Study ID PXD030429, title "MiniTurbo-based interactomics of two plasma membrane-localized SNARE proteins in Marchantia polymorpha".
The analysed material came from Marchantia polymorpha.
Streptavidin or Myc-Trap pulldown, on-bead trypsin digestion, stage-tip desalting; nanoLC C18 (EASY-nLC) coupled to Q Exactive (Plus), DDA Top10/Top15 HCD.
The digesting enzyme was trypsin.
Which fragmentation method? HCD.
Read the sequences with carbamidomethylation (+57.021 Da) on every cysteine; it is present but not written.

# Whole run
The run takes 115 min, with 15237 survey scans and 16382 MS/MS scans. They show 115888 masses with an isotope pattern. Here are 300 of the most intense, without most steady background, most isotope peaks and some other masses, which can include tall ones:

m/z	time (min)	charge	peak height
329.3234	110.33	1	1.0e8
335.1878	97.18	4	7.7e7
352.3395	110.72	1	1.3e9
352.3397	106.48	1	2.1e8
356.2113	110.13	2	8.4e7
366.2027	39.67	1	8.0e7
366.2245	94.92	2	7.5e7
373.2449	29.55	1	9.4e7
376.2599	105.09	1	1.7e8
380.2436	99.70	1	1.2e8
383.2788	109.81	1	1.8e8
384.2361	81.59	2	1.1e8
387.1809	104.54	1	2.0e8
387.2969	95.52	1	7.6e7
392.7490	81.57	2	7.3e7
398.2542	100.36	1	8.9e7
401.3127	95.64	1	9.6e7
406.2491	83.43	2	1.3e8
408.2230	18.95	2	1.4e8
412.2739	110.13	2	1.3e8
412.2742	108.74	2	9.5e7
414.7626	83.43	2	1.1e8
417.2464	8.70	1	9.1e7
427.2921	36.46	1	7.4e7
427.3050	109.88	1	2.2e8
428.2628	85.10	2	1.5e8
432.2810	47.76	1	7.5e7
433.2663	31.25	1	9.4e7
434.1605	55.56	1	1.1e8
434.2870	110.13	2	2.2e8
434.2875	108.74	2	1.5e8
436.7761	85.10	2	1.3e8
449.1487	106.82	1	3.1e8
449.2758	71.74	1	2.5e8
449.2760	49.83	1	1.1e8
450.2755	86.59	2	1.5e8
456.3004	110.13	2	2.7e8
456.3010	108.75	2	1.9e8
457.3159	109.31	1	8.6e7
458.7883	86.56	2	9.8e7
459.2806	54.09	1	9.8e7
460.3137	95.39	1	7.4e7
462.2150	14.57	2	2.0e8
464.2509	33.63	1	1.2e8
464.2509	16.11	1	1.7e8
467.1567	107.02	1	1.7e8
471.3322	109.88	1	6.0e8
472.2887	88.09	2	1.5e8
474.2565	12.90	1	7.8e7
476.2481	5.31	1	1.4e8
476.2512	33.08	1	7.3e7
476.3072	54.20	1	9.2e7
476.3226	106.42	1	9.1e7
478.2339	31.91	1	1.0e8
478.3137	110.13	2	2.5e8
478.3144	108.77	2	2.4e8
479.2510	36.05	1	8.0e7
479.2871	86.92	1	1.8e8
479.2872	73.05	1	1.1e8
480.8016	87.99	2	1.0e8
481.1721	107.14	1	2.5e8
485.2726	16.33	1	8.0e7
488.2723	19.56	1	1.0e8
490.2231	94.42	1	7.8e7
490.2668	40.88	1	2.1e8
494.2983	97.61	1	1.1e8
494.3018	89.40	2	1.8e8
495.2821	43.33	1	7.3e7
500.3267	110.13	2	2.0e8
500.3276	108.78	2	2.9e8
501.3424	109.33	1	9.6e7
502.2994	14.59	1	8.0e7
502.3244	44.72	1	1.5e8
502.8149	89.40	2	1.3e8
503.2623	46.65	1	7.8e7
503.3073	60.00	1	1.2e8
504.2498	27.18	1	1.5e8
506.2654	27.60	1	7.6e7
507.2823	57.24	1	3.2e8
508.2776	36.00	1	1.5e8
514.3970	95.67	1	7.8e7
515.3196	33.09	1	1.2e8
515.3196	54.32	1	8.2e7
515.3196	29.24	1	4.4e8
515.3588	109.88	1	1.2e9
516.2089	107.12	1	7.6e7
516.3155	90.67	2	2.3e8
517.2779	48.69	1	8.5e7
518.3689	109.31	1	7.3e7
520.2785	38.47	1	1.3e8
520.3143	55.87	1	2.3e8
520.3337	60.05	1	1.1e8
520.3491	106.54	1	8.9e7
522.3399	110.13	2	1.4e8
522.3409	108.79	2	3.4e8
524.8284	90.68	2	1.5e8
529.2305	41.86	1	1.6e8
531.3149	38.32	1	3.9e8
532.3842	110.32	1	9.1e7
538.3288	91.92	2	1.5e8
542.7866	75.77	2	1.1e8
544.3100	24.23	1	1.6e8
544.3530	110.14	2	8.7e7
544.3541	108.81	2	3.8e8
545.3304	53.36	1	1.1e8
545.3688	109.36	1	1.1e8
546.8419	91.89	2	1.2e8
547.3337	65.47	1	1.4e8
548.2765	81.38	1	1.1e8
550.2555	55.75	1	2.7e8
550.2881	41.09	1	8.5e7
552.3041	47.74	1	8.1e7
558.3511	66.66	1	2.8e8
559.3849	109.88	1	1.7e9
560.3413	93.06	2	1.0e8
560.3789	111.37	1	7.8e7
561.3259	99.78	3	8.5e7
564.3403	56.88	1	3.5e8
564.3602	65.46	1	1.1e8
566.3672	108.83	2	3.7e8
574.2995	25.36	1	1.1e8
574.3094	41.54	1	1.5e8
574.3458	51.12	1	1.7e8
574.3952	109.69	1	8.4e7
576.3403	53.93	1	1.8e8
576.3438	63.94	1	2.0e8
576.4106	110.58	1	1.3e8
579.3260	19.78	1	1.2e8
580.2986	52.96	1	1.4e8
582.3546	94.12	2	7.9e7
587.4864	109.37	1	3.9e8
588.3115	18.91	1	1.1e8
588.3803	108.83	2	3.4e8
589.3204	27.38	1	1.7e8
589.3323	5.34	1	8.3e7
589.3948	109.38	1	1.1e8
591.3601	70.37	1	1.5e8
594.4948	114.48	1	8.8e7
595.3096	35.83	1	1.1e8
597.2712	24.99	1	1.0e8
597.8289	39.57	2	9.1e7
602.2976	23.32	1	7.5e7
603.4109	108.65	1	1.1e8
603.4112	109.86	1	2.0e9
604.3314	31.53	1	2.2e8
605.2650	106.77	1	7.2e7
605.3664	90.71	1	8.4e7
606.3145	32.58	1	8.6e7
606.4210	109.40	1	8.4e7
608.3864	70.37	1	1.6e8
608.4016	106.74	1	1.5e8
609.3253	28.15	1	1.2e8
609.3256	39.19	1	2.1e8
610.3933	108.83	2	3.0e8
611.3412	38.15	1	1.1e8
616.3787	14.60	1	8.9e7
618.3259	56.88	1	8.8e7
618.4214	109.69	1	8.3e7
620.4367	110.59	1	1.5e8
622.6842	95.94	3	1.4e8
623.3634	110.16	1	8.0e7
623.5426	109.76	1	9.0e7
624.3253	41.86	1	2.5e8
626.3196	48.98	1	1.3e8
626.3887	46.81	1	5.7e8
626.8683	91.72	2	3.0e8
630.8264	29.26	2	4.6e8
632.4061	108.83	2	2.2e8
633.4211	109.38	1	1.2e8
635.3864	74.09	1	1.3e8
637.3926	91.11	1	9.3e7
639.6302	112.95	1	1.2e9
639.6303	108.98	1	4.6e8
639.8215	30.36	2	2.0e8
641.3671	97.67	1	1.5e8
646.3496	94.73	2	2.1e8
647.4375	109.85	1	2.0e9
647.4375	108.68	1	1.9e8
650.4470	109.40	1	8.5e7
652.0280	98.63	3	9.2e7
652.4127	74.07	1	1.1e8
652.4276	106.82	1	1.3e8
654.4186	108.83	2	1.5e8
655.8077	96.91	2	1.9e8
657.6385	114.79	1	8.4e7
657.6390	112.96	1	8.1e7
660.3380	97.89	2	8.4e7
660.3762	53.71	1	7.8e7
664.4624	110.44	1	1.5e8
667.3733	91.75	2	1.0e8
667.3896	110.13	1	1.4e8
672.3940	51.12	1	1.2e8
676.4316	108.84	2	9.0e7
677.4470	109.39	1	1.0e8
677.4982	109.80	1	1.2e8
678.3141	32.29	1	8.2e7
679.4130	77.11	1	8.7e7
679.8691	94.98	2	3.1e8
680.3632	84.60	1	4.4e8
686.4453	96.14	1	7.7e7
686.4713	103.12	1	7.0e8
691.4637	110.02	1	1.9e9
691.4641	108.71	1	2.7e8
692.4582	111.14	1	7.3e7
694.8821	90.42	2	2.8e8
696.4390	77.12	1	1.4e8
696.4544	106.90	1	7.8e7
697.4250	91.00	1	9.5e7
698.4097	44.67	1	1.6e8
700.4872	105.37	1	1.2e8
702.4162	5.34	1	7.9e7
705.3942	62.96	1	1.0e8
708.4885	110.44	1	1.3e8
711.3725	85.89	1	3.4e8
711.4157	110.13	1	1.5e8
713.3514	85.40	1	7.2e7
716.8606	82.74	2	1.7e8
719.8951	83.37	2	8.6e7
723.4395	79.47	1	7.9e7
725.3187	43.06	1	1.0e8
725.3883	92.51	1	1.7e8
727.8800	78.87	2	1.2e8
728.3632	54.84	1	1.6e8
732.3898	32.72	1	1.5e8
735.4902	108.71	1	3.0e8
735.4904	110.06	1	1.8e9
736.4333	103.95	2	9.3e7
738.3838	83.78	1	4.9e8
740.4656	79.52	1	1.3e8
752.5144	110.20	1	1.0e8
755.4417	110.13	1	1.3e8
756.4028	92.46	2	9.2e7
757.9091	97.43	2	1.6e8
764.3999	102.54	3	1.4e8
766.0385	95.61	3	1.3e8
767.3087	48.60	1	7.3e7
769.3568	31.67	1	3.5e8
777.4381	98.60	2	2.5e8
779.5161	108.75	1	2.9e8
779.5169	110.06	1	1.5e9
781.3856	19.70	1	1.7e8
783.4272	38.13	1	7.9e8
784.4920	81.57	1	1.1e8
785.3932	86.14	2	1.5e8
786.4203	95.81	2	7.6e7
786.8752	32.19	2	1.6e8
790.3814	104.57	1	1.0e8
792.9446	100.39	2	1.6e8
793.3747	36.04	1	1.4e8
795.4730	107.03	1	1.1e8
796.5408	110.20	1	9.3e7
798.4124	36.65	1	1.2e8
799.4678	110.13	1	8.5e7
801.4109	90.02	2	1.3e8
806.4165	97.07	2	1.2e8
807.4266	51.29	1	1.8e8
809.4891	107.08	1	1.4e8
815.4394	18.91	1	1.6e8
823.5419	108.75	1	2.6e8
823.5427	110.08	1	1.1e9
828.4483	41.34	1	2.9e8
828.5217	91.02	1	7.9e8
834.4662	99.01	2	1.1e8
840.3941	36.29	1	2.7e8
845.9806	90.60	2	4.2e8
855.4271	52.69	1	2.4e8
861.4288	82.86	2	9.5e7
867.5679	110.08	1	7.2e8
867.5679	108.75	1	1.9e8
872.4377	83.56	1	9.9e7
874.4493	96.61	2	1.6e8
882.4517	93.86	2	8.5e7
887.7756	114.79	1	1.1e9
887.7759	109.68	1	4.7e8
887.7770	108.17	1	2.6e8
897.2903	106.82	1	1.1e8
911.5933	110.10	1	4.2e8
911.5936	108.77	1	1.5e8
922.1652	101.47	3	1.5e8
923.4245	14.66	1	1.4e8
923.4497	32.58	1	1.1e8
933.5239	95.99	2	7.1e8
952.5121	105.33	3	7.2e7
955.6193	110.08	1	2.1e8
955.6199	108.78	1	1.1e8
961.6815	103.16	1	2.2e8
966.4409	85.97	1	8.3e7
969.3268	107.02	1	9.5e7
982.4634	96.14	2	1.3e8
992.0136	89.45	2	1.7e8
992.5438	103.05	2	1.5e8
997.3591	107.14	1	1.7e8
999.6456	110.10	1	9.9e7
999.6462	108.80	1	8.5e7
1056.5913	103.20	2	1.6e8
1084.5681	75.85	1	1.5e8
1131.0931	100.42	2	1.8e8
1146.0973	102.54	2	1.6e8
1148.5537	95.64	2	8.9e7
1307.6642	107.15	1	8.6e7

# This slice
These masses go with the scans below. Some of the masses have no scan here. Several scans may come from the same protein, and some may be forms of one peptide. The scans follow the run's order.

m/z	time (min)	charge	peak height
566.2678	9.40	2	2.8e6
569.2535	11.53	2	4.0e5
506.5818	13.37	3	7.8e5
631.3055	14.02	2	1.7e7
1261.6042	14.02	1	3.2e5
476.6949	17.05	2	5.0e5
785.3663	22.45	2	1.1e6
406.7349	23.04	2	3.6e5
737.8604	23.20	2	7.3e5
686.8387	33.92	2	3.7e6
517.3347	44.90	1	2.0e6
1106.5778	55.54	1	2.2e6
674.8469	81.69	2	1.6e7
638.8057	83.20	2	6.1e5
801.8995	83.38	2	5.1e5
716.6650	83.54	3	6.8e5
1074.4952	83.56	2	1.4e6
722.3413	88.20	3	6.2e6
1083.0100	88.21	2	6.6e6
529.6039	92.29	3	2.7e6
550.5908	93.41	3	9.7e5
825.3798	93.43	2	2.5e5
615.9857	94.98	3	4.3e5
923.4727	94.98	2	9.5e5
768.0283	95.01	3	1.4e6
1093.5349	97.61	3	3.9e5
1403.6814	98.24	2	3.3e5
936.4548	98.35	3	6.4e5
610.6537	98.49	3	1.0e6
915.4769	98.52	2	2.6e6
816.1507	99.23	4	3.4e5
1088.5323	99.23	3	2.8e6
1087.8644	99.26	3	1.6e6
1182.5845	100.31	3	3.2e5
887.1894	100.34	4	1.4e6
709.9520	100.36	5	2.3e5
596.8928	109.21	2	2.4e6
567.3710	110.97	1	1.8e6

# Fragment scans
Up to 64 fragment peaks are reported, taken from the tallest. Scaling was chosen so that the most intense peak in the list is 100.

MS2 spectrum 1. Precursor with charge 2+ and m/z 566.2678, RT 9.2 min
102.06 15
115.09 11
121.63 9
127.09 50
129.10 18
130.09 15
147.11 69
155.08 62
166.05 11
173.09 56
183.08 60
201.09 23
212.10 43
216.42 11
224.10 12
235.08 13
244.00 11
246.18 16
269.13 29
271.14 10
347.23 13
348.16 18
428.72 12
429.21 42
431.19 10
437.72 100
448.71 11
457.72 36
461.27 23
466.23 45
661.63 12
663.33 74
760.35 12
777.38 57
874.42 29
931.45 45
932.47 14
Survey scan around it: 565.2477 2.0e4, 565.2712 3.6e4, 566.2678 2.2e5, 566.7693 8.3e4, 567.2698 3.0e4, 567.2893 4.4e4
What each peak is:
mz,ion
147.11,y1
246.18,y2
347.23,y3
461.27,y4
663.33,y6
777.38,y7
874.42,y8
437.72,y8^2
931.45,y9
466.23,y9^2
201.09,b2
129.10,y1-18
130.09,y1-17
760.35,y7-17
428.72,y8-18^2
429.21,y8-17^2
457.72,y9-17^2
183.08,b2-18
102.06,a1
173.09,a2
127.09,GP-28 internal
155.08,GP internal
212.10,PN internal
269.13,GPN internal
Candidate: EAGPNSDNTVK (very strong, 99%)

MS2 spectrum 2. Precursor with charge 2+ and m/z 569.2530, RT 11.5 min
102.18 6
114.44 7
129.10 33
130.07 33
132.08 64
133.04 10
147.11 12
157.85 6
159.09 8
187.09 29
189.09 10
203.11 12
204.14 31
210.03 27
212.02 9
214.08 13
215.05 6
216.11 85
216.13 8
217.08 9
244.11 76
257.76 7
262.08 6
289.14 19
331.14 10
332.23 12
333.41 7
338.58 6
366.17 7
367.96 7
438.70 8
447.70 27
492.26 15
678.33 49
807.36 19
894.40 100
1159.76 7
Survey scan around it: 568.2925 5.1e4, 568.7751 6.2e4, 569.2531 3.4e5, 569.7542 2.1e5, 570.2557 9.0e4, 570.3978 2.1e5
What each peak is:
mz,ion
147.11,y1
204.14,y2
332.23,y3
492.26,y4
678.33,y6
807.36,y7
894.40,y8
447.70,y8^2
244.11,b2
331.14,b3
129.10,y1-18
438.70,y8-18^2
216.11,a2
189.09,SE-28 internal
217.08,SE internal
289.14,CK internal
133.04,immonium C(cam)
159.09,immonium W
Candidate: GWSEGECKGK (very strong, 99%)

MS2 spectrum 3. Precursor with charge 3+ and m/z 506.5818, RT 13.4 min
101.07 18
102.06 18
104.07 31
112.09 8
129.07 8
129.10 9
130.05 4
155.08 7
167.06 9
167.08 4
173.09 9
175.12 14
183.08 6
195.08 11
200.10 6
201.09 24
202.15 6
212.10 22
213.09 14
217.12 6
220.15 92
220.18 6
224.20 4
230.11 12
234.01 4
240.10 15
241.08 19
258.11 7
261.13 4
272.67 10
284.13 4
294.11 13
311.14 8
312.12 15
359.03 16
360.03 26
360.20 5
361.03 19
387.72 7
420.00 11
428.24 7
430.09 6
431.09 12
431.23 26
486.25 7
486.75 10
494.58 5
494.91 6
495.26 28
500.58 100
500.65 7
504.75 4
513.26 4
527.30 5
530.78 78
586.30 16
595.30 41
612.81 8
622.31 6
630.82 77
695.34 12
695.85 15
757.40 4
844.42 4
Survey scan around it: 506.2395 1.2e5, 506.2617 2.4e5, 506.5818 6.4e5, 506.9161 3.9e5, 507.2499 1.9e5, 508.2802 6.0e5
What each peak is:
mz,ion
175.12,y1
272.67,y4^2
387.72,y6^2
431.23,y7^2
495.26,y8^2
530.78,y9^2
595.30,y10^2
630.82,y11^2
695.34,y12^2
258.11,b2
428.24,y3-17
527.30,y4-17
757.40,y6-17
844.42,y7-17
486.25,y8-18^2
486.75,y8-17^2
586.30,y10-18^2
622.31,y11-17^2
240.10,b2-18
241.08,b2-17
311.14,b3-18
312.12,b3-17
101.07,a1
230.11,a2
500.58,parent-18^3
173.09,EA-28 internal
183.08,EA-18 internal
200.10,AQ internal
201.09,EA internal
102.06,immonium E
112.09,immonium R-17
695.85,y12^2 isotope
Candidate: QEAEAQSTEVNRR (very strong, 99%)

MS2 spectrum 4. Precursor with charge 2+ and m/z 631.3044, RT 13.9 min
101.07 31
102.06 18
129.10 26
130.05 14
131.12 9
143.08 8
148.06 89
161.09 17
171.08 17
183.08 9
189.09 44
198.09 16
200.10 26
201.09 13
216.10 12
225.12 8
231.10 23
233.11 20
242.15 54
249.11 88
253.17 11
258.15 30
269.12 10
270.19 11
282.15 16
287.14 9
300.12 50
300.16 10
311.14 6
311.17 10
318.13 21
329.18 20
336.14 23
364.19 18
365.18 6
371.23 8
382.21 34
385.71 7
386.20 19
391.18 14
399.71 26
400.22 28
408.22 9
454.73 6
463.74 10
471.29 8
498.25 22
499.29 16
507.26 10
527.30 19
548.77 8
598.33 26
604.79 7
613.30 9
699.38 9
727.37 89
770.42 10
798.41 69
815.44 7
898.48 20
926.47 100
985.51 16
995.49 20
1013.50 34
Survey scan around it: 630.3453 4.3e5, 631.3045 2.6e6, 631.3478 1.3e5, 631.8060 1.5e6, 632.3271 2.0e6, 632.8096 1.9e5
What each peak is:
mz,ion
148.06,y1
249.11,y2
336.14,y3
270.19,b2
527.30,b4
598.33,b5
727.37,b6
364.19,b6^2
798.41,b7
399.71,b7^2
926.47,b8
463.74,b8^2
1013.50,b9
507.26,b9^2
130.05,y1-18
231.10,y2-18
318.13,y3-18
253.17,b2-17
454.73,b8-18^2
995.49,b9-18
498.25,b9-18^2
548.77,b10-18^2
699.38,a6
770.42,a7
898.48,a8
985.51,a9
161.09,ST-28 internal
171.08,ST-18 internal
183.08,EA-18 internal
189.09,ST internal
198.09,QS-18 internal
200.10,AQ internal
201.09,EA internal
216.10,QS internal
269.12,AQS-18 internal
287.14,AQS internal
101.07,immonium Q
102.06,immonium E
Candidate: LRQEAEAQSTE (very strong, 99%)

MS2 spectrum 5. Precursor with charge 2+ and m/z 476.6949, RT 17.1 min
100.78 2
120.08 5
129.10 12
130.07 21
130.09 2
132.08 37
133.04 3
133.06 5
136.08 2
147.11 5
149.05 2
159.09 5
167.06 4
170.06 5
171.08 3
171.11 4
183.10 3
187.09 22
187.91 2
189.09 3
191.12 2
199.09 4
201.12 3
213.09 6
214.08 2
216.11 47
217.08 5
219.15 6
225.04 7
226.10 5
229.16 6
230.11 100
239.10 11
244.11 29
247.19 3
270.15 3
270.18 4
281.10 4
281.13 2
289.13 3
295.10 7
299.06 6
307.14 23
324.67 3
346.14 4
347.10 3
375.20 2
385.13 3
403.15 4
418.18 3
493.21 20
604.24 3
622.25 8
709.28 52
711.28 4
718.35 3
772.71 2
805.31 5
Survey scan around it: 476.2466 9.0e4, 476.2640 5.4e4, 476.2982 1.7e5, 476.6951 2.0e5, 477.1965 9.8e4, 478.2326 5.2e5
Relative to scan 2, this peptide measures about 185.12 Da lighter. The peaks in common include scan 2's b2 and y1. Moved by the same mass: that scan's y4 to 307.14 (y2 here), y6 to 493.21 (y4 here), y7 to 622.25 (y5 here), y8 to 709.28 (y6 here).
What each peak is:
mz,ion
147.11,y1
307.14,y2
493.21,y4
622.25,y5
709.28,y6
244.11,b2
129.10,y1-18
130.09,y1-17
289.13,y2-18
418.18,y3-18
604.24,y5-18
346.14,y6-18^2
226.10,b2-18
216.11,a2
347.10,GEC internal
403.15,SEGE internal
133.04,immonium C(cam)
159.09,immonium W
Candidate: GWSEGECK (very strong, 99%)

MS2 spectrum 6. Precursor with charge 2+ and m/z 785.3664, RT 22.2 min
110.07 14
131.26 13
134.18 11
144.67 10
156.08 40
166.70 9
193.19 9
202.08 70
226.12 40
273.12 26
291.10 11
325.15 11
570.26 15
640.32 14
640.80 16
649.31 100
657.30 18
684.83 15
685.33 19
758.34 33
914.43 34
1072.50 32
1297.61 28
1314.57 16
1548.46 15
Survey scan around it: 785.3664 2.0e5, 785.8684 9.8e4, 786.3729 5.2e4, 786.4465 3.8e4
What each peak is:
mz,ion
156.08,y1
570.26,y6
657.30,y7
758.34,y8
914.43,y10
1072.50,y12
1297.61,y14
649.31,y14^2
684.83,y15^2
202.08,b2
273.12,b3
640.32,y14-18^2
640.80,y14-17^2
226.12,PQ internal
110.07,immonium H
685.33,y15^2 isotope
Candidate: SNAPQGTGVTSGANATH (very strong, 99%)

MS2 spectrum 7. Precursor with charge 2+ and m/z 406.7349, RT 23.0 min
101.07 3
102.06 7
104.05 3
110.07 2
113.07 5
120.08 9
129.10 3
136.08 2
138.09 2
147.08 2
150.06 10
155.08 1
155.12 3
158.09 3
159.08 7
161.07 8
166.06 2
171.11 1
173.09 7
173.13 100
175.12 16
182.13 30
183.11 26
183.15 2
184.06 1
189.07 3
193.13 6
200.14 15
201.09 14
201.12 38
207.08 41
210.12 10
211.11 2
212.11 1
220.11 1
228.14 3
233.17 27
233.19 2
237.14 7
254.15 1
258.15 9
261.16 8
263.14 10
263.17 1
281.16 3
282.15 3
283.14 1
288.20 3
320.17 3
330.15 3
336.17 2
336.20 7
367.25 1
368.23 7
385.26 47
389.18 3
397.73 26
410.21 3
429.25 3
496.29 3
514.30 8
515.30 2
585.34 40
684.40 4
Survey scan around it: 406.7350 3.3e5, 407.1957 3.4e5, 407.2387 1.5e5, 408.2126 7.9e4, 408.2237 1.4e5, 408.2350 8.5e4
What each peak is:
mz,ion
175.12,y1
288.20,y2
385.26,y3
514.30,y4
585.34,y5
684.40,y6
228.14,b2
158.09,y1-17
367.25,y3-18
368.23,y3-17
496.29,y4-18
210.12,b2-18
211.11,b2-17
281.16,b3-18
282.15,b3-17
410.21,b4-18
101.07,a1
200.14,a2
397.73,parent-18^2
102.06,immonium E
Candidate: QVAEPLR (very strong, 99%)

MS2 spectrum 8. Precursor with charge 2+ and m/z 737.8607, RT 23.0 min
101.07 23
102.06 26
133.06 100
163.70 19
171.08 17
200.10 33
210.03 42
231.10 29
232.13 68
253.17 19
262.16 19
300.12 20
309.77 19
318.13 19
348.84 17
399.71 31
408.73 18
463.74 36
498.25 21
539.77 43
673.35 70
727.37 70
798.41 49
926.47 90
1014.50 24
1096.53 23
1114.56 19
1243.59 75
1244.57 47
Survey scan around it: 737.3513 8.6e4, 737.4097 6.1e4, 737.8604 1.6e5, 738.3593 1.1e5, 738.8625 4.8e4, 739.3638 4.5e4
Compared with scan 4, the neutral mass is about 213.11 Da heavier. The peaks in common include scan 4's b6, b7, b7^2, b8 and b8^2.
What each peak is:
mz,ion
133.06,y1
232.13,y2
727.37,b6
798.41,b7
399.71,b7^2
926.47,b8
463.74,b8^2
1114.56,b10
1243.59,b11
253.17,b2-17
498.25,b9-18^2
1096.53,b10-18
200.10,AQ internal
231.10,TE internal
300.12,STE-18 internal
318.13,STE internal
101.07,immonium Q
102.06,immonium E
Candidate: LRQEAEAQSTEVN (very strong, 99%)

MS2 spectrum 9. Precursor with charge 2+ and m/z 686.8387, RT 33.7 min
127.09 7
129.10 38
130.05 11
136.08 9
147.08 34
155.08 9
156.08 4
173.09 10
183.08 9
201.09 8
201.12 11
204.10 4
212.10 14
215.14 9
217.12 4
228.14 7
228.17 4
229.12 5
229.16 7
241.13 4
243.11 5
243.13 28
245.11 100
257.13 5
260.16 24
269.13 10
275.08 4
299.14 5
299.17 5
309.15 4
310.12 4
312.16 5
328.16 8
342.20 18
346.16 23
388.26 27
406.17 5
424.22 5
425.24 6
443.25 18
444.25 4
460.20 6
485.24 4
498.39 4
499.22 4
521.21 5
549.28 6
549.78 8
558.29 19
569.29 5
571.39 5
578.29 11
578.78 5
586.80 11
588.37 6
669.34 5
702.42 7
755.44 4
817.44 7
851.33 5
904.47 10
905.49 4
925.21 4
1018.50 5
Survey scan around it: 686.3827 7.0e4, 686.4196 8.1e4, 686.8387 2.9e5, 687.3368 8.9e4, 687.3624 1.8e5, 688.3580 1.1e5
Compared with scan 1, the neutral mass is about 241.14 Da heavier. Shared peaks include that scan's b2. Moved by the same mass, divided by the ion's charge: scan 1's y1 to 388.26 (y3 here), y3 to 588.37 (y5 here), y4 to 702.42 (y6 here), y6 to 904.47 (y8 here), y8^2 to 558.29 (y10^2 here).
What each peak is:
mz,ion
147.08,y1
260.16,y2
388.26,y3
588.37,y5
702.42,y6
817.44,y7
904.47,y8
558.29,y10^2
586.80,y11^2
201.09,b2
130.05,y1-17
243.13,y2-17
549.28,y10-18^2
549.78,y10-17^2
578.29,y11-17^2
183.08,b2-18
173.09,a2
269.13,GPN internal
299.14,PNS internal
Candidate: EAGPNSDNTVKLQ (very strong, 99%)

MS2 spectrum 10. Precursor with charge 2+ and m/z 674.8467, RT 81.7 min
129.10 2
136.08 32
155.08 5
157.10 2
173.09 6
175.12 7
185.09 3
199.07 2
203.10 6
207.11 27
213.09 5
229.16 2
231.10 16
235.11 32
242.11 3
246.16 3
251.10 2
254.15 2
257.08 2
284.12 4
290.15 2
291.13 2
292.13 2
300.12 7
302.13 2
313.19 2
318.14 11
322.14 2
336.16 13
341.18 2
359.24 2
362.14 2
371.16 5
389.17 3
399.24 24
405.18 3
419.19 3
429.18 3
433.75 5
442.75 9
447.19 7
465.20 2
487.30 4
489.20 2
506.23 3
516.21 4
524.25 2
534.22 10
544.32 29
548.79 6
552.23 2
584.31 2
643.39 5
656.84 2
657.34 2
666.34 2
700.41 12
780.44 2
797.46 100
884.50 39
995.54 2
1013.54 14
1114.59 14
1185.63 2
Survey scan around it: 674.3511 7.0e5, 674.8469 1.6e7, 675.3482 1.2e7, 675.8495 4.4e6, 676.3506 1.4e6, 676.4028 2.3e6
What each peak is:
mz,ion
175.12,y1
246.16,y2
359.24,y3
487.30,y5
544.32,y6
643.39,y7
700.41,y8
797.46,y9
399.24,y9^2
884.50,y10
442.75,y10^2
1013.54,y11
1114.59,y12
1185.63,y13
235.11,b2
336.16,b3
465.20,b4
552.23,b5
780.44,y9-17
433.75,y10-18^2
548.79,y12-18^2
584.31,y13-18^2
447.19,b4-18
534.22,b5-18
207.11,a2
666.34,parent-17^2
129.10,GV-28 internal
155.08,PG internal
157.10,GV internal
173.09,AT internal
185.09,SP internal
203.10,TE-28 internal
213.09,TE-18 internal
231.10,TE internal
242.11,SPG internal
254.15,PGV internal
284.12,ATE-18 internal
302.13,ATE internal
313.19,GALA internal
341.18,SPGV internal
371.16,ESPG internal
389.17,ATES internal
136.08,immonium Y
Candidate: YATESPGVGGALAR (very strong, 99%)

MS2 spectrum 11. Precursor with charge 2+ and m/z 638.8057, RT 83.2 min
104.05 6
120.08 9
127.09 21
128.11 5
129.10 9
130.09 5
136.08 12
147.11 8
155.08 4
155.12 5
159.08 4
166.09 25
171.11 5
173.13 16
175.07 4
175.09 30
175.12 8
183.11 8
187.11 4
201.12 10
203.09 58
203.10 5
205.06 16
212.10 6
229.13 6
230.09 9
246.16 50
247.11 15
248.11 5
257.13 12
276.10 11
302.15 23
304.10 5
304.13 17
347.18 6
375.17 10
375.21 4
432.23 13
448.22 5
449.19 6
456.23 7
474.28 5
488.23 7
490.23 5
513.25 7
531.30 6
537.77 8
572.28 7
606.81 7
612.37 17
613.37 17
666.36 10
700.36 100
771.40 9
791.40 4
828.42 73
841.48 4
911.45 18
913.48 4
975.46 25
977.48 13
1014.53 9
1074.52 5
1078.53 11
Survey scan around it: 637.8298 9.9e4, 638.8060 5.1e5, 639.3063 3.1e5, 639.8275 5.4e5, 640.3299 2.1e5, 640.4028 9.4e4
What each peak is:
mz,ion
175.12,y1
246.16,y2
490.23,y4
700.36,y6
771.40,y7
828.42,y8
975.46,y9
488.23,y9^2
1074.52,y10
537.77,y10^2
203.09,b2
302.15,b3
449.19,b4
911.45,y9-64
456.23,y9-64^2
513.25,b6-64
175.09,a2
606.81,parent-64^2
205.06,M(+15.99)G internal
247.11,VM(+15.99) internal
276.10,M(+15.99)GA internal
304.13,VM(+15.99)G internal
375.17,VM(+15.99)GA internal
104.05,immonium M
Candidate: AMVM(+15.99)GAPLEDAR (very strong, 99%)

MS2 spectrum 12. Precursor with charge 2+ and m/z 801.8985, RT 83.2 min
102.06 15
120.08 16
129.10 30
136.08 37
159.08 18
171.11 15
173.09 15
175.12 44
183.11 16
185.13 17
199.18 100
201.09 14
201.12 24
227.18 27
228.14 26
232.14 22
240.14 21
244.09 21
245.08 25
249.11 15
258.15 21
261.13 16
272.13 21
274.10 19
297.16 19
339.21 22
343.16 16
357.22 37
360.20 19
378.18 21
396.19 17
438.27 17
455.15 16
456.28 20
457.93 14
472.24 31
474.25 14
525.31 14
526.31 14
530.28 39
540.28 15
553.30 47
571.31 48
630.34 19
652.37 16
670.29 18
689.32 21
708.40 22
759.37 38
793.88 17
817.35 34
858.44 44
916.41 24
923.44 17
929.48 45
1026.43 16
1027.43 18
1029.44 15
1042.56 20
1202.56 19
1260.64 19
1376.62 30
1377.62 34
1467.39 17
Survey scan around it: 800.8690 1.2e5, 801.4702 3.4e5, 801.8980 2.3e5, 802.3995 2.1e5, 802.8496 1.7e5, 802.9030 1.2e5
What each peak is:
mz,ion
175.12,y1
630.34,y5
759.37,y6
858.44,y7
929.48,y8
1042.56,y9
1260.64,y11
201.09,b2
272.13,b3
343.16,b4
102.06,a1
173.09,a2
Candidate: EAAAAM(+15.99)LAVEAQQQR (very strong, 99%)

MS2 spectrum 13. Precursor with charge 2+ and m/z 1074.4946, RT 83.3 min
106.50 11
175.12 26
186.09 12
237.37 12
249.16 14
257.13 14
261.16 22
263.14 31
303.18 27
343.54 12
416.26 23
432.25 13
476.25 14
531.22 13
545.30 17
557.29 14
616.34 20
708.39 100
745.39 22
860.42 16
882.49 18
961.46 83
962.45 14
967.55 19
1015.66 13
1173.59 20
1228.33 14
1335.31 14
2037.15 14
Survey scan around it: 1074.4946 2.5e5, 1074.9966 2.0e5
What each peak is:
mz,ion
175.12,y1
303.18,y2
416.26,y3
545.30,y4
616.34,y5
745.39,y6
860.42,y7
961.46,y8
531.22,b6
Candidate: (-17.03)-QFTGGGSQDNVITDEAELQR (very strong, 99%)

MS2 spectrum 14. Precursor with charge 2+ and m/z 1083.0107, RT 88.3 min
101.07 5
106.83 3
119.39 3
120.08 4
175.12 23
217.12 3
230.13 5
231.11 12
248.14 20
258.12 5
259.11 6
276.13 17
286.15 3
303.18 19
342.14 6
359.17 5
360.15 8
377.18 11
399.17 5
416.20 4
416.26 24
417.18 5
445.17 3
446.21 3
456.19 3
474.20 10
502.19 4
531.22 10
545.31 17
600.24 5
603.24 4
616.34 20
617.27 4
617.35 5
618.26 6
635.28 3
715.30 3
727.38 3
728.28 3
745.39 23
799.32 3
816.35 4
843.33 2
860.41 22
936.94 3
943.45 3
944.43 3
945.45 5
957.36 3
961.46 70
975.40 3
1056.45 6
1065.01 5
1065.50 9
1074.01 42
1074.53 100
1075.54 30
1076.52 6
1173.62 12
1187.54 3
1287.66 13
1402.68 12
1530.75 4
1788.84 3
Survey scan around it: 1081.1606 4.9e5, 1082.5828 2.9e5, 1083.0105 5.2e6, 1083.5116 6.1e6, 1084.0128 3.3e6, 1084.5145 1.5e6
Relative to scan 13, this peptide measures about 17.03 Da heavier. Recurring here: that scan's y1, y2, y3, y4, y5, y6, y7 and y8.
What each peak is:
mz,ion
175.12,y1
303.18,y2
416.26,y3
545.31,y4
616.34,y5
745.39,y6
860.41,y7
961.46,y8
1173.62,y10
1287.66,y11
1402.68,y12
1530.75,y13
1788.84,y17
945.45,y18^2
276.13,b2
377.18,b3
635.28,b7
286.15,y2-17
727.38,y6-18
943.45,y8-18
944.43,y8-17
936.94,y18-17^2
258.12,b2-18
259.11,b2-17
359.17,b3-18
360.15,b3-17
416.20,b4-18
417.18,b4-17
474.20,b5-17
531.22,b6-17
617.27,b7-18
618.26,b7-17
1187.54,b12-17
101.07,a1
248.14,a2
1074.01,parent-18^2
445.17,SQDN internal
120.08,immonium F
Candidate: QFTGGGSQDNVITDEAELQR (very strong, 99%)

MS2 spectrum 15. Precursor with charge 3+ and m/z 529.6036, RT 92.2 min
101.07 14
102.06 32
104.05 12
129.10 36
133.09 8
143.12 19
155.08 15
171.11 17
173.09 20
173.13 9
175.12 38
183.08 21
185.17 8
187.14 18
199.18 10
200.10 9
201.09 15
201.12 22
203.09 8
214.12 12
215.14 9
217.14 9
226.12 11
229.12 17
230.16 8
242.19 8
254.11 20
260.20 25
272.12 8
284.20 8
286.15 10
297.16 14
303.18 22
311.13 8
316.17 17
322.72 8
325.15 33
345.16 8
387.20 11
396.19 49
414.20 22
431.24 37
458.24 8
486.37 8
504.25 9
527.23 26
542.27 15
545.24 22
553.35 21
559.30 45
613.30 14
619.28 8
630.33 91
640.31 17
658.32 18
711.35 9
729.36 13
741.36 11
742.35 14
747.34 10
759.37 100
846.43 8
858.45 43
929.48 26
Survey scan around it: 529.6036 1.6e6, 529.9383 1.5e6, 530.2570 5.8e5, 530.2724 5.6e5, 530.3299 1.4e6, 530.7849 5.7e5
Relative to scan 12, this peptide measures about 15.99 Da lighter. Recurring here: scan 12's b2, b3, y1, y5, y6, y7 and y8.
What each peak is:
mz,ion
175.12,y1
303.18,y2
431.24,y3
559.30,y4
630.33,y5
759.37,y6
858.45,y7
929.48,y8
201.09,b2
272.12,b3
414.20,b5
545.24,b6
658.32,b7
729.36,b8
286.15,y2-17
542.27,y4-17
613.30,y5-17
741.36,y6-18
742.35,y6-17
183.08,b2-18
254.11,b3-18
325.15,b4-18
396.19,b5-18
527.23,b6-18
640.31,b7-18
711.35,b8-18
102.06,a1
173.09,a2
143.12,AV-28 internal
171.11,AV internal
200.10,AQ internal
201.12,VE-28 internal
203.09,AM internal
214.12,AAA internal
229.12,VE internal
284.20,LAV internal
316.17,AML internal
345.16,AAAM internal
387.20,AAML internal
101.07,immonium Q
104.05,immonium M
Candidate: EAAAAMLAVEAQQQR (very strong, 99%)

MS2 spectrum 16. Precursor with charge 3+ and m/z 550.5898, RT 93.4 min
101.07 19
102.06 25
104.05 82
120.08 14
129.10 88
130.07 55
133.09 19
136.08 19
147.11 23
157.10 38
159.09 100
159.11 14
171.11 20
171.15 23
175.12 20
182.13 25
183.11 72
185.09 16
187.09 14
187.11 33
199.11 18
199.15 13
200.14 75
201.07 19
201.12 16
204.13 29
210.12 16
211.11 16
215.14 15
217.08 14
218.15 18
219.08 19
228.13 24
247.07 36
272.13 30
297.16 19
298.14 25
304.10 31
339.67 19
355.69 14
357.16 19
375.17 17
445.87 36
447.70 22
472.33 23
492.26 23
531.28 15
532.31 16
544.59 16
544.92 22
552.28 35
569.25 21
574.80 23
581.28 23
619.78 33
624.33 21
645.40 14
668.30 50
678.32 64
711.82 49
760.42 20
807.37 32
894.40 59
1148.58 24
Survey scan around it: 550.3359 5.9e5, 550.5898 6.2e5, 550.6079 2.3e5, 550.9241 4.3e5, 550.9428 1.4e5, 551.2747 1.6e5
Compared with scan 2, this peptide measures about 512.26 Da heavier. Recurring here: scan 2's y1, y2, y4, y6, y7, y8 and y8^2.
What each peak is:
mz,ion
147.11,y1
204.13,y2
492.26,y4
678.32,y6
339.67,y6^2
807.37,y7
894.40,y8
447.70,y8^2
569.25,y10^2
619.78,y11^2
668.30,y12^2
445.87,y12^3
711.82,y13^2
228.13,b2
129.10,y1-18
187.11,y2-17
210.12,b2-18
211.11,b2-17
297.16,b3-18
298.14,b3-17
552.28,b6-18
101.07,a1
200.14,a2
544.59,parent-18^3
157.10,SP-28 internal
171.11,PT-28 internal
185.09,SP internal
199.11,PT internal
217.08,SE internal
102.06,immonium E
159.09,immonium W
544.92,parent-18^3 isotope
Candidate: QVSPTGWSEGECKGK (very strong, 99%)

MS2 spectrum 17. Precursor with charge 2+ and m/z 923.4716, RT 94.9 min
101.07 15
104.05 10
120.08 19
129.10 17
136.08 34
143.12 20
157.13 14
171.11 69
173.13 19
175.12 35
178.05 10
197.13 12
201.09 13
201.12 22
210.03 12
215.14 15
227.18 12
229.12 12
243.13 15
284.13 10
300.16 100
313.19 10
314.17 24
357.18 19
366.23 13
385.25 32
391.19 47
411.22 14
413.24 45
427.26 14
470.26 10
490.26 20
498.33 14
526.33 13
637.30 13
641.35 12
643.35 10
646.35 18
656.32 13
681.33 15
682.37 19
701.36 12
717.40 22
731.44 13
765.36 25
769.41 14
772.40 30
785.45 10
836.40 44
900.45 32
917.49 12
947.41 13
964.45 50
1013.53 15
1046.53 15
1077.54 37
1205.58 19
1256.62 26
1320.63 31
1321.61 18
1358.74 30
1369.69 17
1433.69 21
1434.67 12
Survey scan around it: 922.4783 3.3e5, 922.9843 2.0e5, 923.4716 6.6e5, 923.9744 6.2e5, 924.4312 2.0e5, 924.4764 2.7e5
What each peak is:
mz,ion
175.12,y1
391.19,y3
490.26,y4
637.30,y5
765.36,y6
836.40,y7
964.45,y8
1077.54,y9
1320.63,y11
171.11,b2
300.16,b3
413.24,b4
526.33,b5
641.35,b6
769.41,b7
701.36,y6-64
772.40,y7-64
900.45,y8-64
1256.62,y11-64
143.12,a2
385.25,a4
498.33,a5
201.09,AE internal
201.12,LD-28 internal
215.14,EI-28 internal
227.18,IL internal
229.12,LD internal
243.13,EI internal
313.19,LQA internal
314.17,AEI internal
357.18,LDQ internal
427.26,AEIL internal
470.26,ILDQ internal
101.07,immonium Q
104.05,immonium M
Candidate: VAEILDQLQAQM(+15.99)VSER (very strong, 99%)

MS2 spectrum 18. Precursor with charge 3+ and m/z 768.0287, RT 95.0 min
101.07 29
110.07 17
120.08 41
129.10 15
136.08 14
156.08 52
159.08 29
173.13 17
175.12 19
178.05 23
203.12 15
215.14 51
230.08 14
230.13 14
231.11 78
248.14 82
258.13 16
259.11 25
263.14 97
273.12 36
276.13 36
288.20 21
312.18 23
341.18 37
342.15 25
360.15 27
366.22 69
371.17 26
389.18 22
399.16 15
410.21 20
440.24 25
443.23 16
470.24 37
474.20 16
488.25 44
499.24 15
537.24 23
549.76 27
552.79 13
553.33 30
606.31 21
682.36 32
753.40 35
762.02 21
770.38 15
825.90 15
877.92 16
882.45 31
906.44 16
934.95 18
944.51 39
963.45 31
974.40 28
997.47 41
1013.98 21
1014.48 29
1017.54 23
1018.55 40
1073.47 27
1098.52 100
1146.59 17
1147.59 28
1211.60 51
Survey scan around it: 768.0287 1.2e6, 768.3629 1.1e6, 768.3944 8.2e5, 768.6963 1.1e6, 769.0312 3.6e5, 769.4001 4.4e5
Against scan 14, the neutral mass is about 137.06 Da heavier. Shared peaks include scan 14's b2. Moved by the same mass: scan 14's y1 to 312.18 (y2 here), y2 to 440.24 (y3 here), y3 to 553.33 (y4 here), y4 to 682.36 (y5 here), y5 to 753.40 (y6 here).
What each peak is:
mz,ion
156.08,y1
312.18,y2
440.24,y3
553.33,y4
682.36,y5
753.40,y6
882.45,y7
997.47,y8
499.24,y8^2
1098.52,y9
549.76,y9^2
1211.60,y10
606.31,y10^2
770.38,y13^2
877.92,y15^2
906.44,y16^2
934.95,y17^2
963.45,y18^2
1013.98,y19^2
276.13,b2
825.90,y14-17^2
258.13,b2-18
259.11,b2-17
360.15,b3-17
474.20,b5-17
974.40,b10-18
1073.47,b11-18
101.07,a1
248.14,a2
762.02,parent-18^3
159.08,TG internal
215.14,IT internal
230.08,DN internal
273.12,GSQ internal
110.07,immonium H
120.08,immonium F
1014.48,y19^2 isotope
Candidate: QFTGGGSQDNVITDEAELQRH (very strong, 99%)

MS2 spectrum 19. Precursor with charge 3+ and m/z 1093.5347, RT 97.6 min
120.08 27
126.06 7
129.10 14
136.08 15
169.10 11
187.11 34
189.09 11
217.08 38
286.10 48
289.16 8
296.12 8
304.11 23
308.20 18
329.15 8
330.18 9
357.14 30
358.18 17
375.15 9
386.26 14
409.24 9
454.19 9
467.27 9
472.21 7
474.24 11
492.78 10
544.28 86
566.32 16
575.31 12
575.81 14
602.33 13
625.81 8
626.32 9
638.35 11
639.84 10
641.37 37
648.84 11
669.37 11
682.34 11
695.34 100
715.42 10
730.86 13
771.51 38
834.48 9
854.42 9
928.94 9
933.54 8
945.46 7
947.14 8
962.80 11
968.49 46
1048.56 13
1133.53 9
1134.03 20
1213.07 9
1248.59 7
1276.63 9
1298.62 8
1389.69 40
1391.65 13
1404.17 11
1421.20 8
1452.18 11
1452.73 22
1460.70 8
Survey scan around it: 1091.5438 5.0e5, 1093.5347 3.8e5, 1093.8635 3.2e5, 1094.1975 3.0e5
What each peak is:
mz,ion
289.16,y3
474.24,y5
602.33,y6
715.42,y7
945.46,y9
1389.69,y13
695.34,y13^2
1460.70,y14
730.86,y14^2
1133.53,y21^2
1298.62,y25^2
217.08,b2
304.11,b3
375.15,b4
472.21,b5
682.34,b7
854.42,b9
286.10,b3-18
357.14,b4-18
454.19,b5-18
189.09,a2
169.10,AP internal
308.20,PPI internal
409.24,PPIT internal
120.08,immonium F
136.08,immonium Y
1134.03,y21^2 isotope
Candidate: SESAPPITAGTPVVDTFM(+15.99)APPSYDDIKANGGR picked at isotope +1 (strong, 90%)

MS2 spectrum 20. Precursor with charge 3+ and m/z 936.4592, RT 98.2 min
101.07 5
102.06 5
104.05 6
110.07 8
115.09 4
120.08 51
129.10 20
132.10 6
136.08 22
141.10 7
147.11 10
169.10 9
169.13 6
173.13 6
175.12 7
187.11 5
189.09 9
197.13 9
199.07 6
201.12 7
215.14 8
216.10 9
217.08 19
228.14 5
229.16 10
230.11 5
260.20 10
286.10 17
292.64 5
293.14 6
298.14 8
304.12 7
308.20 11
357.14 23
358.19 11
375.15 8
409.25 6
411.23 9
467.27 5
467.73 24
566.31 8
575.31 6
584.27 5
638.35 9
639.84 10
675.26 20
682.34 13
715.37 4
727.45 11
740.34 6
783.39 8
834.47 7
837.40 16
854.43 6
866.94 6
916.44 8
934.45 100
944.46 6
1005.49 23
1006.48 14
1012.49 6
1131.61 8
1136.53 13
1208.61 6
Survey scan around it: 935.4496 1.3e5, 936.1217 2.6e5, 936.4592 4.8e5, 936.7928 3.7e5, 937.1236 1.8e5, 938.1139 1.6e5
What each peak is:
mz,ion
147.11,y1
260.20,y2
740.34,y6
837.40,y7
934.45,y8
467.73,y8^2
1005.49,y9
1136.53,y10
217.08,b2
304.12,b3
375.15,b4
682.34,b7
783.39,b8
854.43,b9
1012.49,b11
1208.61,b13
129.10,y1-18
916.44,y8-18
199.07,b2-18
286.10,b3-18
357.14,b4-18
189.09,a2
141.10,AP-28 internal
169.10,AP internal
169.13,PV-28 internal
197.13,PV internal
215.14,IT internal
230.11,TAG internal
308.20,PPI internal
409.25,PPIT internal
411.23,PVVD internal
675.26,PPSYDD internal
102.06,immonium E
104.05,immonium M
120.08,immonium F
136.08,immonium Y
Candidate: SESAPPITAGTPVVDTFMAPPSYDDIK picked at isotope +1 (very strong, 99%)

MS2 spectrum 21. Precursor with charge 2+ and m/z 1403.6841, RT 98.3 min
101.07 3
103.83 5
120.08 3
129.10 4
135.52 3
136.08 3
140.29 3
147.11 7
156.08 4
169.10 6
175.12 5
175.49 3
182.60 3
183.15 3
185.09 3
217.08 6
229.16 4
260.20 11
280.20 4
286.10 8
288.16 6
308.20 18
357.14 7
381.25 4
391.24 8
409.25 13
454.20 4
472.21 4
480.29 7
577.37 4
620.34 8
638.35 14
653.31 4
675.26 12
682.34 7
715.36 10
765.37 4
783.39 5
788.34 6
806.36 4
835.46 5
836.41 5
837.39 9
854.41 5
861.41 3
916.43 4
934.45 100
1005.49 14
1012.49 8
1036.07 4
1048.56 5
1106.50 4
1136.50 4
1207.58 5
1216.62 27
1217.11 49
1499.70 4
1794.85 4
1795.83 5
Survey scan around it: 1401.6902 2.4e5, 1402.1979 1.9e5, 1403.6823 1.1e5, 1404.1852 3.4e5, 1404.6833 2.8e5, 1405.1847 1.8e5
What each peak is:
mz,ion
147.11,y1
260.20,y2
653.31,y5
837.39,y7
934.45,y8
1005.49,y9
1499.70,y13
1794.85,y16
1216.62,y23^2
217.08,b2
472.21,b5
682.34,b7
783.39,b8
854.41,b9
1012.49,b11
129.10,y1-18
916.43,y8-18
1207.58,y23-18^2
286.10,b3-18
357.14,b4-18
454.20,b5-18
765.37,b8-18
836.41,b9-18
169.10,AP internal
185.09,PS internal
308.20,PPI internal
409.25,PPIT internal
675.26,PPSYDD internal
120.08,immonium F
136.08,immonium Y
1217.11,y23^2 isotope
Candidate: SESAPPITAGTPVVDTFMAPPSYDDIK (very strong, 99%)

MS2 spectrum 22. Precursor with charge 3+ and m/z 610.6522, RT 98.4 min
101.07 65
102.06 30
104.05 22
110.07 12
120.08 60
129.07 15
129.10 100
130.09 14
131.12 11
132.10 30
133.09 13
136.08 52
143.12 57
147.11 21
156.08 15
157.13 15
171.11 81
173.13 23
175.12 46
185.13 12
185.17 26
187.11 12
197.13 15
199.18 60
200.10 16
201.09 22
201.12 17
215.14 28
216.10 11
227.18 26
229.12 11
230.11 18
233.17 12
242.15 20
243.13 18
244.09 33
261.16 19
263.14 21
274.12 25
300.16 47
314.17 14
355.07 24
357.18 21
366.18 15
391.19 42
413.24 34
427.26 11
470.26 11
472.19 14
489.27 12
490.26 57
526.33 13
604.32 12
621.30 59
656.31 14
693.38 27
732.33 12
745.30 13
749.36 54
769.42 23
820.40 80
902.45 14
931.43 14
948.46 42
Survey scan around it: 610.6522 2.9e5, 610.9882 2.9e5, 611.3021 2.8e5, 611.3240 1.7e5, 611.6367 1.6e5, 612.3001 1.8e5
Against scan 17, this peptide measures about 15.99 Da lighter. The peaks in common include scan 17's b2, b3, b4, b5, b7, y1, y3 and y4. Shifted by that mass: that scan's y5 to 621.30, y6 to 749.36, y7 to 820.40, y8 to 948.46.
What each peak is:
mz,ion
175.12,y1
391.19,y3
490.26,y4
621.30,y5
749.36,y6
820.40,y7
948.46,y8
171.11,b2
300.16,b3
413.24,b4
526.33,b5
769.42,b7
732.33,y6-17
366.18,y6-18^2
931.43,y8-17
143.12,a2
314.17,AEI internal
357.18,LDQ internal
427.26,AEIL internal
101.07,immonium Q
102.06,immonium E
104.05,immonium M
Candidate: VAEILDQLQAQMVSER (very strong, 99%)

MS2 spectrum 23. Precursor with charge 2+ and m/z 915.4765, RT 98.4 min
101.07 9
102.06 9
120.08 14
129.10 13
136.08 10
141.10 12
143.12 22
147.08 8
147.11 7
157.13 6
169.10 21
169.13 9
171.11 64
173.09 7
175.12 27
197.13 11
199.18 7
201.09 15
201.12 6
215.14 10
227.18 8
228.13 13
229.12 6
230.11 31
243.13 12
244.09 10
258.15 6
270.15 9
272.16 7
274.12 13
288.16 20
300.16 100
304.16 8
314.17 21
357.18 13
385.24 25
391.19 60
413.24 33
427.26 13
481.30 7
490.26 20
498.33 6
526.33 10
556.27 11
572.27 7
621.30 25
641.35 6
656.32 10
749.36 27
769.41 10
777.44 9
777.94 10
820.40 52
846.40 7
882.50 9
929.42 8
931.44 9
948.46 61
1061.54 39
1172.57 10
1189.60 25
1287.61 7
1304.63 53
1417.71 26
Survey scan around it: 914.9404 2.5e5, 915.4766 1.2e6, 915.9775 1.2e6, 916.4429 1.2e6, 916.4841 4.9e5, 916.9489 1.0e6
Same neutral mass as scan 22, at another charge and at about the same time. The peaks in common include that scan's b7, y1, y3, y4, y5, y6, y7 and y8.
What each peak is:
mz,ion
175.12,y1
304.16,y2
391.19,y3
490.26,y4
621.30,y5
749.36,y6
820.40,y7
948.46,y8
1061.54,y9
1189.60,y10
1304.63,y11
1417.71,y12
171.11,b2
300.16,b3
413.24,b4
526.33,b5
641.35,b6
769.41,b7
882.50,b8
931.44,y8-17
1172.57,y10-17
1287.61,y11-17
143.12,a2
272.16,a3
385.24,a4
498.33,a5
173.09,AE-28 internal
199.18,IL-28 internal
201.09,AE internal
201.12,LD-28 internal
215.14,EI-28 internal
227.18,IL internal
229.12,LD internal
243.13,EI internal
244.09,DQ internal
314.17,AEI internal
357.18,LDQ internal
427.26,AEIL internal
101.07,immonium Q
102.06,immonium E
Candidate: VAEILDQLQAQMVSER (very strong, 99%)

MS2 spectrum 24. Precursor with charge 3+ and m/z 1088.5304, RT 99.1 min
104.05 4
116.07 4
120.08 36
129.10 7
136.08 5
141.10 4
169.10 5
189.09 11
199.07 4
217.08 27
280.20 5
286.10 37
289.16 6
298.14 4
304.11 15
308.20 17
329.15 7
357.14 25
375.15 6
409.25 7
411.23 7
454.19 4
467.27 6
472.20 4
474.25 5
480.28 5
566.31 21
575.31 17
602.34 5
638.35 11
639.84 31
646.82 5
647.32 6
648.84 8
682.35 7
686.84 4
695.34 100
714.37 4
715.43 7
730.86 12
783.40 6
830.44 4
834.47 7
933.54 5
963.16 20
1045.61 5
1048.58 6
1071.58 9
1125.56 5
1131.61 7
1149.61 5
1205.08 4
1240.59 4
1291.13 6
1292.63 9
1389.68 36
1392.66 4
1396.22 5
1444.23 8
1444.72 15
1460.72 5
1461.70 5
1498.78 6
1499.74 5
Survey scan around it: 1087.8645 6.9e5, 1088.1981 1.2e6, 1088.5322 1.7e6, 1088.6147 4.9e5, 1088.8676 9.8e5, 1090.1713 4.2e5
What each peak is:
mz,ion
289.16,y3
474.25,y5
602.34,y6
715.43,y7
830.44,y8
1292.63,y12
646.82,y12^2
1389.68,y13
695.34,y13^2
1460.72,y14
730.86,y14^2
1125.56,y21^2
1444.23,y28^2
217.08,b2
304.11,b3
375.15,b4
472.20,b5
682.35,b7
783.40,b8
686.84,y13-17^2
199.07,b2-18
286.10,b3-18
357.14,b4-18
454.19,b5-18
189.09,a2
141.10,AP-28 internal
169.10,AP internal
308.20,PPI internal
409.25,PPIT internal
411.23,PVVD internal
480.28,PPITA internal
104.05,immonium M
120.08,immonium F
136.08,immonium Y
647.32,y12^2 isotope
1444.72,y28^2 isotope
Candidate: SESAPPITAGTPVVDTFMAPPSYDDIKANGGR picked at isotope +2 (strong, 90%)

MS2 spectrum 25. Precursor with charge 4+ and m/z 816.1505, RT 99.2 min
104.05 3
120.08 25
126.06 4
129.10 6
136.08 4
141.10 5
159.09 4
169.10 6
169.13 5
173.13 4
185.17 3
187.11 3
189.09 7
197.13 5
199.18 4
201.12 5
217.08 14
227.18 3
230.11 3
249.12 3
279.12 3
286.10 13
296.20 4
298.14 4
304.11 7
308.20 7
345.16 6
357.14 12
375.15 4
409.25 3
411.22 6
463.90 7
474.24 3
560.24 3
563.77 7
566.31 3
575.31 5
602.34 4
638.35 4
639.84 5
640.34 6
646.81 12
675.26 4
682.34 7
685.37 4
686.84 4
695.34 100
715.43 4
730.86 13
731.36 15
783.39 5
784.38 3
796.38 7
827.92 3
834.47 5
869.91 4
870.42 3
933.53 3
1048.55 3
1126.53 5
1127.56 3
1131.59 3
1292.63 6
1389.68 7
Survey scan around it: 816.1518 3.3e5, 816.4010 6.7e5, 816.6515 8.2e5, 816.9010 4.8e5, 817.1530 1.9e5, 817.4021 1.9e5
Compared with scan 21, this peptide measures about 455.22 Da heavier. Shared peaks include that scan's b2, b7 and b8. Shifted by that mass: that scan's y1 to 602.34 (y6 here), y2 to 715.43 (y7 here), y7 to 1292.63 (y12 here), y8 to 1389.68 (y13 here).
What each peak is:
mz,ion
474.24,y5
602.34,y6
715.43,y7
1292.63,y12
646.81,y12^2
1389.68,y13
695.34,y13^2
463.90,y13^3
730.86,y14^2
796.38,y15^2
869.91,y16^2
784.38,y22^3
217.08,b2
304.11,b3
375.15,b4
682.34,b7
783.39,b8
686.84,y13-17^2
286.10,b3-18
357.14,b4-18
189.09,a2
141.10,AP-28 internal
169.10,AP internal
169.13,PV-28 internal
197.13,PV internal
230.11,TAG internal
249.12,TF internal
279.12,FM internal
296.20,PVV internal
308.20,PPI internal
409.25,PPIT internal
411.22,PVVD internal
560.24,PPSYD internal
675.26,PPSYDD internal
104.05,immonium M
120.08,immonium F
136.08,immonium Y
731.36,y14^2 isotope
Candidate: SESAPPITAGTPVVDTFMAPPSYDDIKANGGR (strong, 90%)

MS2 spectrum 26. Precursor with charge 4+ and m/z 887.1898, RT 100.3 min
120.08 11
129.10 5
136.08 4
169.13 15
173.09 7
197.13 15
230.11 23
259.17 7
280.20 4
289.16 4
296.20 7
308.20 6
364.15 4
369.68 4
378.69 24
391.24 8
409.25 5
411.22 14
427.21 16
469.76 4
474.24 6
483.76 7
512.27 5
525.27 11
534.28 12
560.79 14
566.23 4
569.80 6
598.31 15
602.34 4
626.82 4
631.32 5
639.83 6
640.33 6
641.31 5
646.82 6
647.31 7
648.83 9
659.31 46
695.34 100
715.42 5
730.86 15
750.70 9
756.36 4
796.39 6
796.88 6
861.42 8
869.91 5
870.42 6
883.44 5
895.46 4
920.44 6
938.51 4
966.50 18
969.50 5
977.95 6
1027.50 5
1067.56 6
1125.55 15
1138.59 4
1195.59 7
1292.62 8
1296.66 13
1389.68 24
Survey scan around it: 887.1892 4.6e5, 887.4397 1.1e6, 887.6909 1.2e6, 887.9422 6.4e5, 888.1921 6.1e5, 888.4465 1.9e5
Compared with scan 25, this peptide measures about 284.16 Da heavier. Shared peaks include scan 25's y6, y7, y12, y12^2, y13, y13^2, y14^2 and y16^2. Moved by the same mass: scan 25's b4 to 659.31 (b6 here), b7 to 966.50 (b9 here), b8 to 1067.56 (b10 here).
What each peak is:
mz,ion
289.16,y3
474.24,y5
602.34,y6
715.42,y7
1292.62,y12
646.82,y12^2
1389.68,y13
695.34,y13^2
730.86,y14^2
869.91,y16^2
920.44,y17^2
977.95,y18^2
1027.50,y19^2
1125.55,y21^2
750.70,y21^3
659.31,b6
756.36,b7
378.69,b7^2
427.21,b8^2
966.50,b9
483.76,b9^2
1067.56,b10
534.28,b10^2
1138.59,b11
569.80,b11^2
598.31,b12^2
1296.66,b13
648.83,b13^2
641.31,b6-18
369.68,b7-18^2
525.27,b10-18^2
560.79,b11-18^2
639.83,b13-18^2
895.46,b18-18^2
969.50,b19-17^2
938.51,a9
169.13,PV-28 internal
173.09,TA internal
197.13,PV internal
230.11,TAG internal
296.20,PVV internal
308.20,PPI internal
364.15,DTF internal
409.25,PPIT internal
411.22,PVVD internal
512.27,PVVDT internal
120.08,immonium F
136.08,immonium Y
640.33,b13-18^2 isotope
647.31,y12^2 isotope
870.42,y16^2 isotope
Candidate: QRSESAPPITAGTPVVDTFMAPPSYDDIKANGGR (very strong, 98%)

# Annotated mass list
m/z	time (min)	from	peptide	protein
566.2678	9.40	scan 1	EAGPNSDNTVK	SH3 domain-containing protein (A0AAF6C106)
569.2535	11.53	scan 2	GWSEGECKGK	SH3 domain-containing protein (A0AAF6C106)
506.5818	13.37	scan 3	QEAEAQSTEVNRR	SH3 domain-containing protein (A0AAF6C106)
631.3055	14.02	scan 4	LRQEAEAQSTE	SH3 domain-containing protein (A0AAF6C106)
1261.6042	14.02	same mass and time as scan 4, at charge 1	LRQEAEAQSTE	SH3 domain-containing protein (A0AAF6C106)
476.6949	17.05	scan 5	GWSEGECK	SH3 domain-containing protein (A0AAF6C106)
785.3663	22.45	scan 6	SNAPQGTGVTSGANATH	SH3 domain-containing protein (A0AAF6C106)
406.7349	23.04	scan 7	QVAEPLR	SH3 domain-containing protein (A0AAF6C106)
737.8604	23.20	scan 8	LRQEAEAQSTEVN	SH3 domain-containing protein (A0AAF6C106)
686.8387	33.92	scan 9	EAGPNSDNTVKLQ	SH3 domain-containing protein (A0AAF6C106)
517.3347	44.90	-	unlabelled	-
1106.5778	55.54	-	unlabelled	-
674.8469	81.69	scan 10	YATESPGVGGALAR	SH3 domain-containing protein (A0AAF6C106)
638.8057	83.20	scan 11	AMVM(+15.99)GAPLEDAR	SH3 domain-containing protein (A0AAF6C106)
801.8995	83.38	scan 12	EAAAAM(+15.99)LAVEAQQQR	SH3 domain-containing protein (A0AAF6C106)
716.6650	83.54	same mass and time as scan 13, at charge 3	(-17.03)-QFTGGGSQDNVITDEAELQR	SH3 domain-containing protein (A0AAF6C106)
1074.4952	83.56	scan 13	(-17.03)-QFTGGGSQDNVITDEAELQR	SH3 domain-containing protein (A0AAF6C106)
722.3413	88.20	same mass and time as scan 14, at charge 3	QFTGGGSQDNVITDEAELQR	SH3 domain-containing protein (A0AAF6C106)
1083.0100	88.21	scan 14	QFTGGGSQDNVITDEAELQR	SH3 domain-containing protein (A0AAF6C106)
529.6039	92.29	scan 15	EAAAAMLAVEAQQQR	SH3 domain-containing protein (A0AAF6C106)
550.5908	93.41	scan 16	QVSPTGWSEGECKGK	SH3 domain-containing protein (A0AAF6C106)
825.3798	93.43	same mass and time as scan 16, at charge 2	QVSPTGWSEGECKGK	SH3 domain-containing protein (A0AAF6C106)
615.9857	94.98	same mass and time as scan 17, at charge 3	VAEILDQLQAQM(+15.99)VSER	SH3 domain-containing protein (A0AAF6C106)
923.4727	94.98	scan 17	VAEILDQLQAQM(+15.99)VSER	SH3 domain-containing protein (A0AAF6C106)
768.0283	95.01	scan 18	QFTGGGSQDNVITDEAELQRH	SH3 domain-containing protein (A0AAF6C106)
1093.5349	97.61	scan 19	SESAPPITAGTPVVDTFM(+15.99)APPSYDDIKANGGR picked at isotope +1	SH3 domain-containing protein (A0AAF6C106)
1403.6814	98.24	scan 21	SESAPPITAGTPVVDTFMAPPSYDDIK	SH3 domain-containing protein (A0AAF6C106)
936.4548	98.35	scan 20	SESAPPITAGTPVVDTFMAPPSYDDIK picked at isotope +1	SH3 domain-containing protein (A0AAF6C106)
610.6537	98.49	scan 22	VAEILDQLQAQMVSER	SH3 domain-containing protein (A0AAF6C106)
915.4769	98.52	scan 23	VAEILDQLQAQMVSER	SH3 domain-containing protein (A0AAF6C106)
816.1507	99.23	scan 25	SESAPPITAGTPVVDTFMAPPSYDDIKANGGR	SH3 domain-containing protein (A0AAF6C106)
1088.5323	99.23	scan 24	SESAPPITAGTPVVDTFMAPPSYDDIKANGGR picked at isotope +2	SH3 domain-containing protein (A0AAF6C106)
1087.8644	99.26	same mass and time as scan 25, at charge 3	SESAPPITAGTPVVDTFMAPPSYDDIKANGGR	SH3 domain-containing protein (A0AAF6C106)
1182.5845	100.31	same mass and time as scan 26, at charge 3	QRSESAPPITAGTPVVDTFMAPPSYDDIKANGGR	SH3 domain-containing protein (A0AAF6C106)
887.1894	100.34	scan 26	QRSESAPPITAGTPVVDTFMAPPSYDDIKANGGR	SH3 domain-containing protein (A0AAF6C106)
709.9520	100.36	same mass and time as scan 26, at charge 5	QRSESAPPITAGTPVVDTFMAPPSYDDIKANGGR	SH3 domain-containing protein (A0AAF6C106)
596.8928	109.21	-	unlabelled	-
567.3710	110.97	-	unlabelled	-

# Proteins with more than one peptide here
- Scans 1, 2, 3, 4, 5, 6, 7, 8, 9, 10, 11, 12, 13, 14, 15, 16, 17, 18, 19, 20, 21, 22, 23, 24, 25 and 26: 19 peptides of SH3 domain-containing protein (Mp_7g18190, A0AAF6C106). These scans cover residues 25-45, 93-106, 132-150, 159-173, 179-191, 210-224, 244-310 and 345-359 of its 383 residues.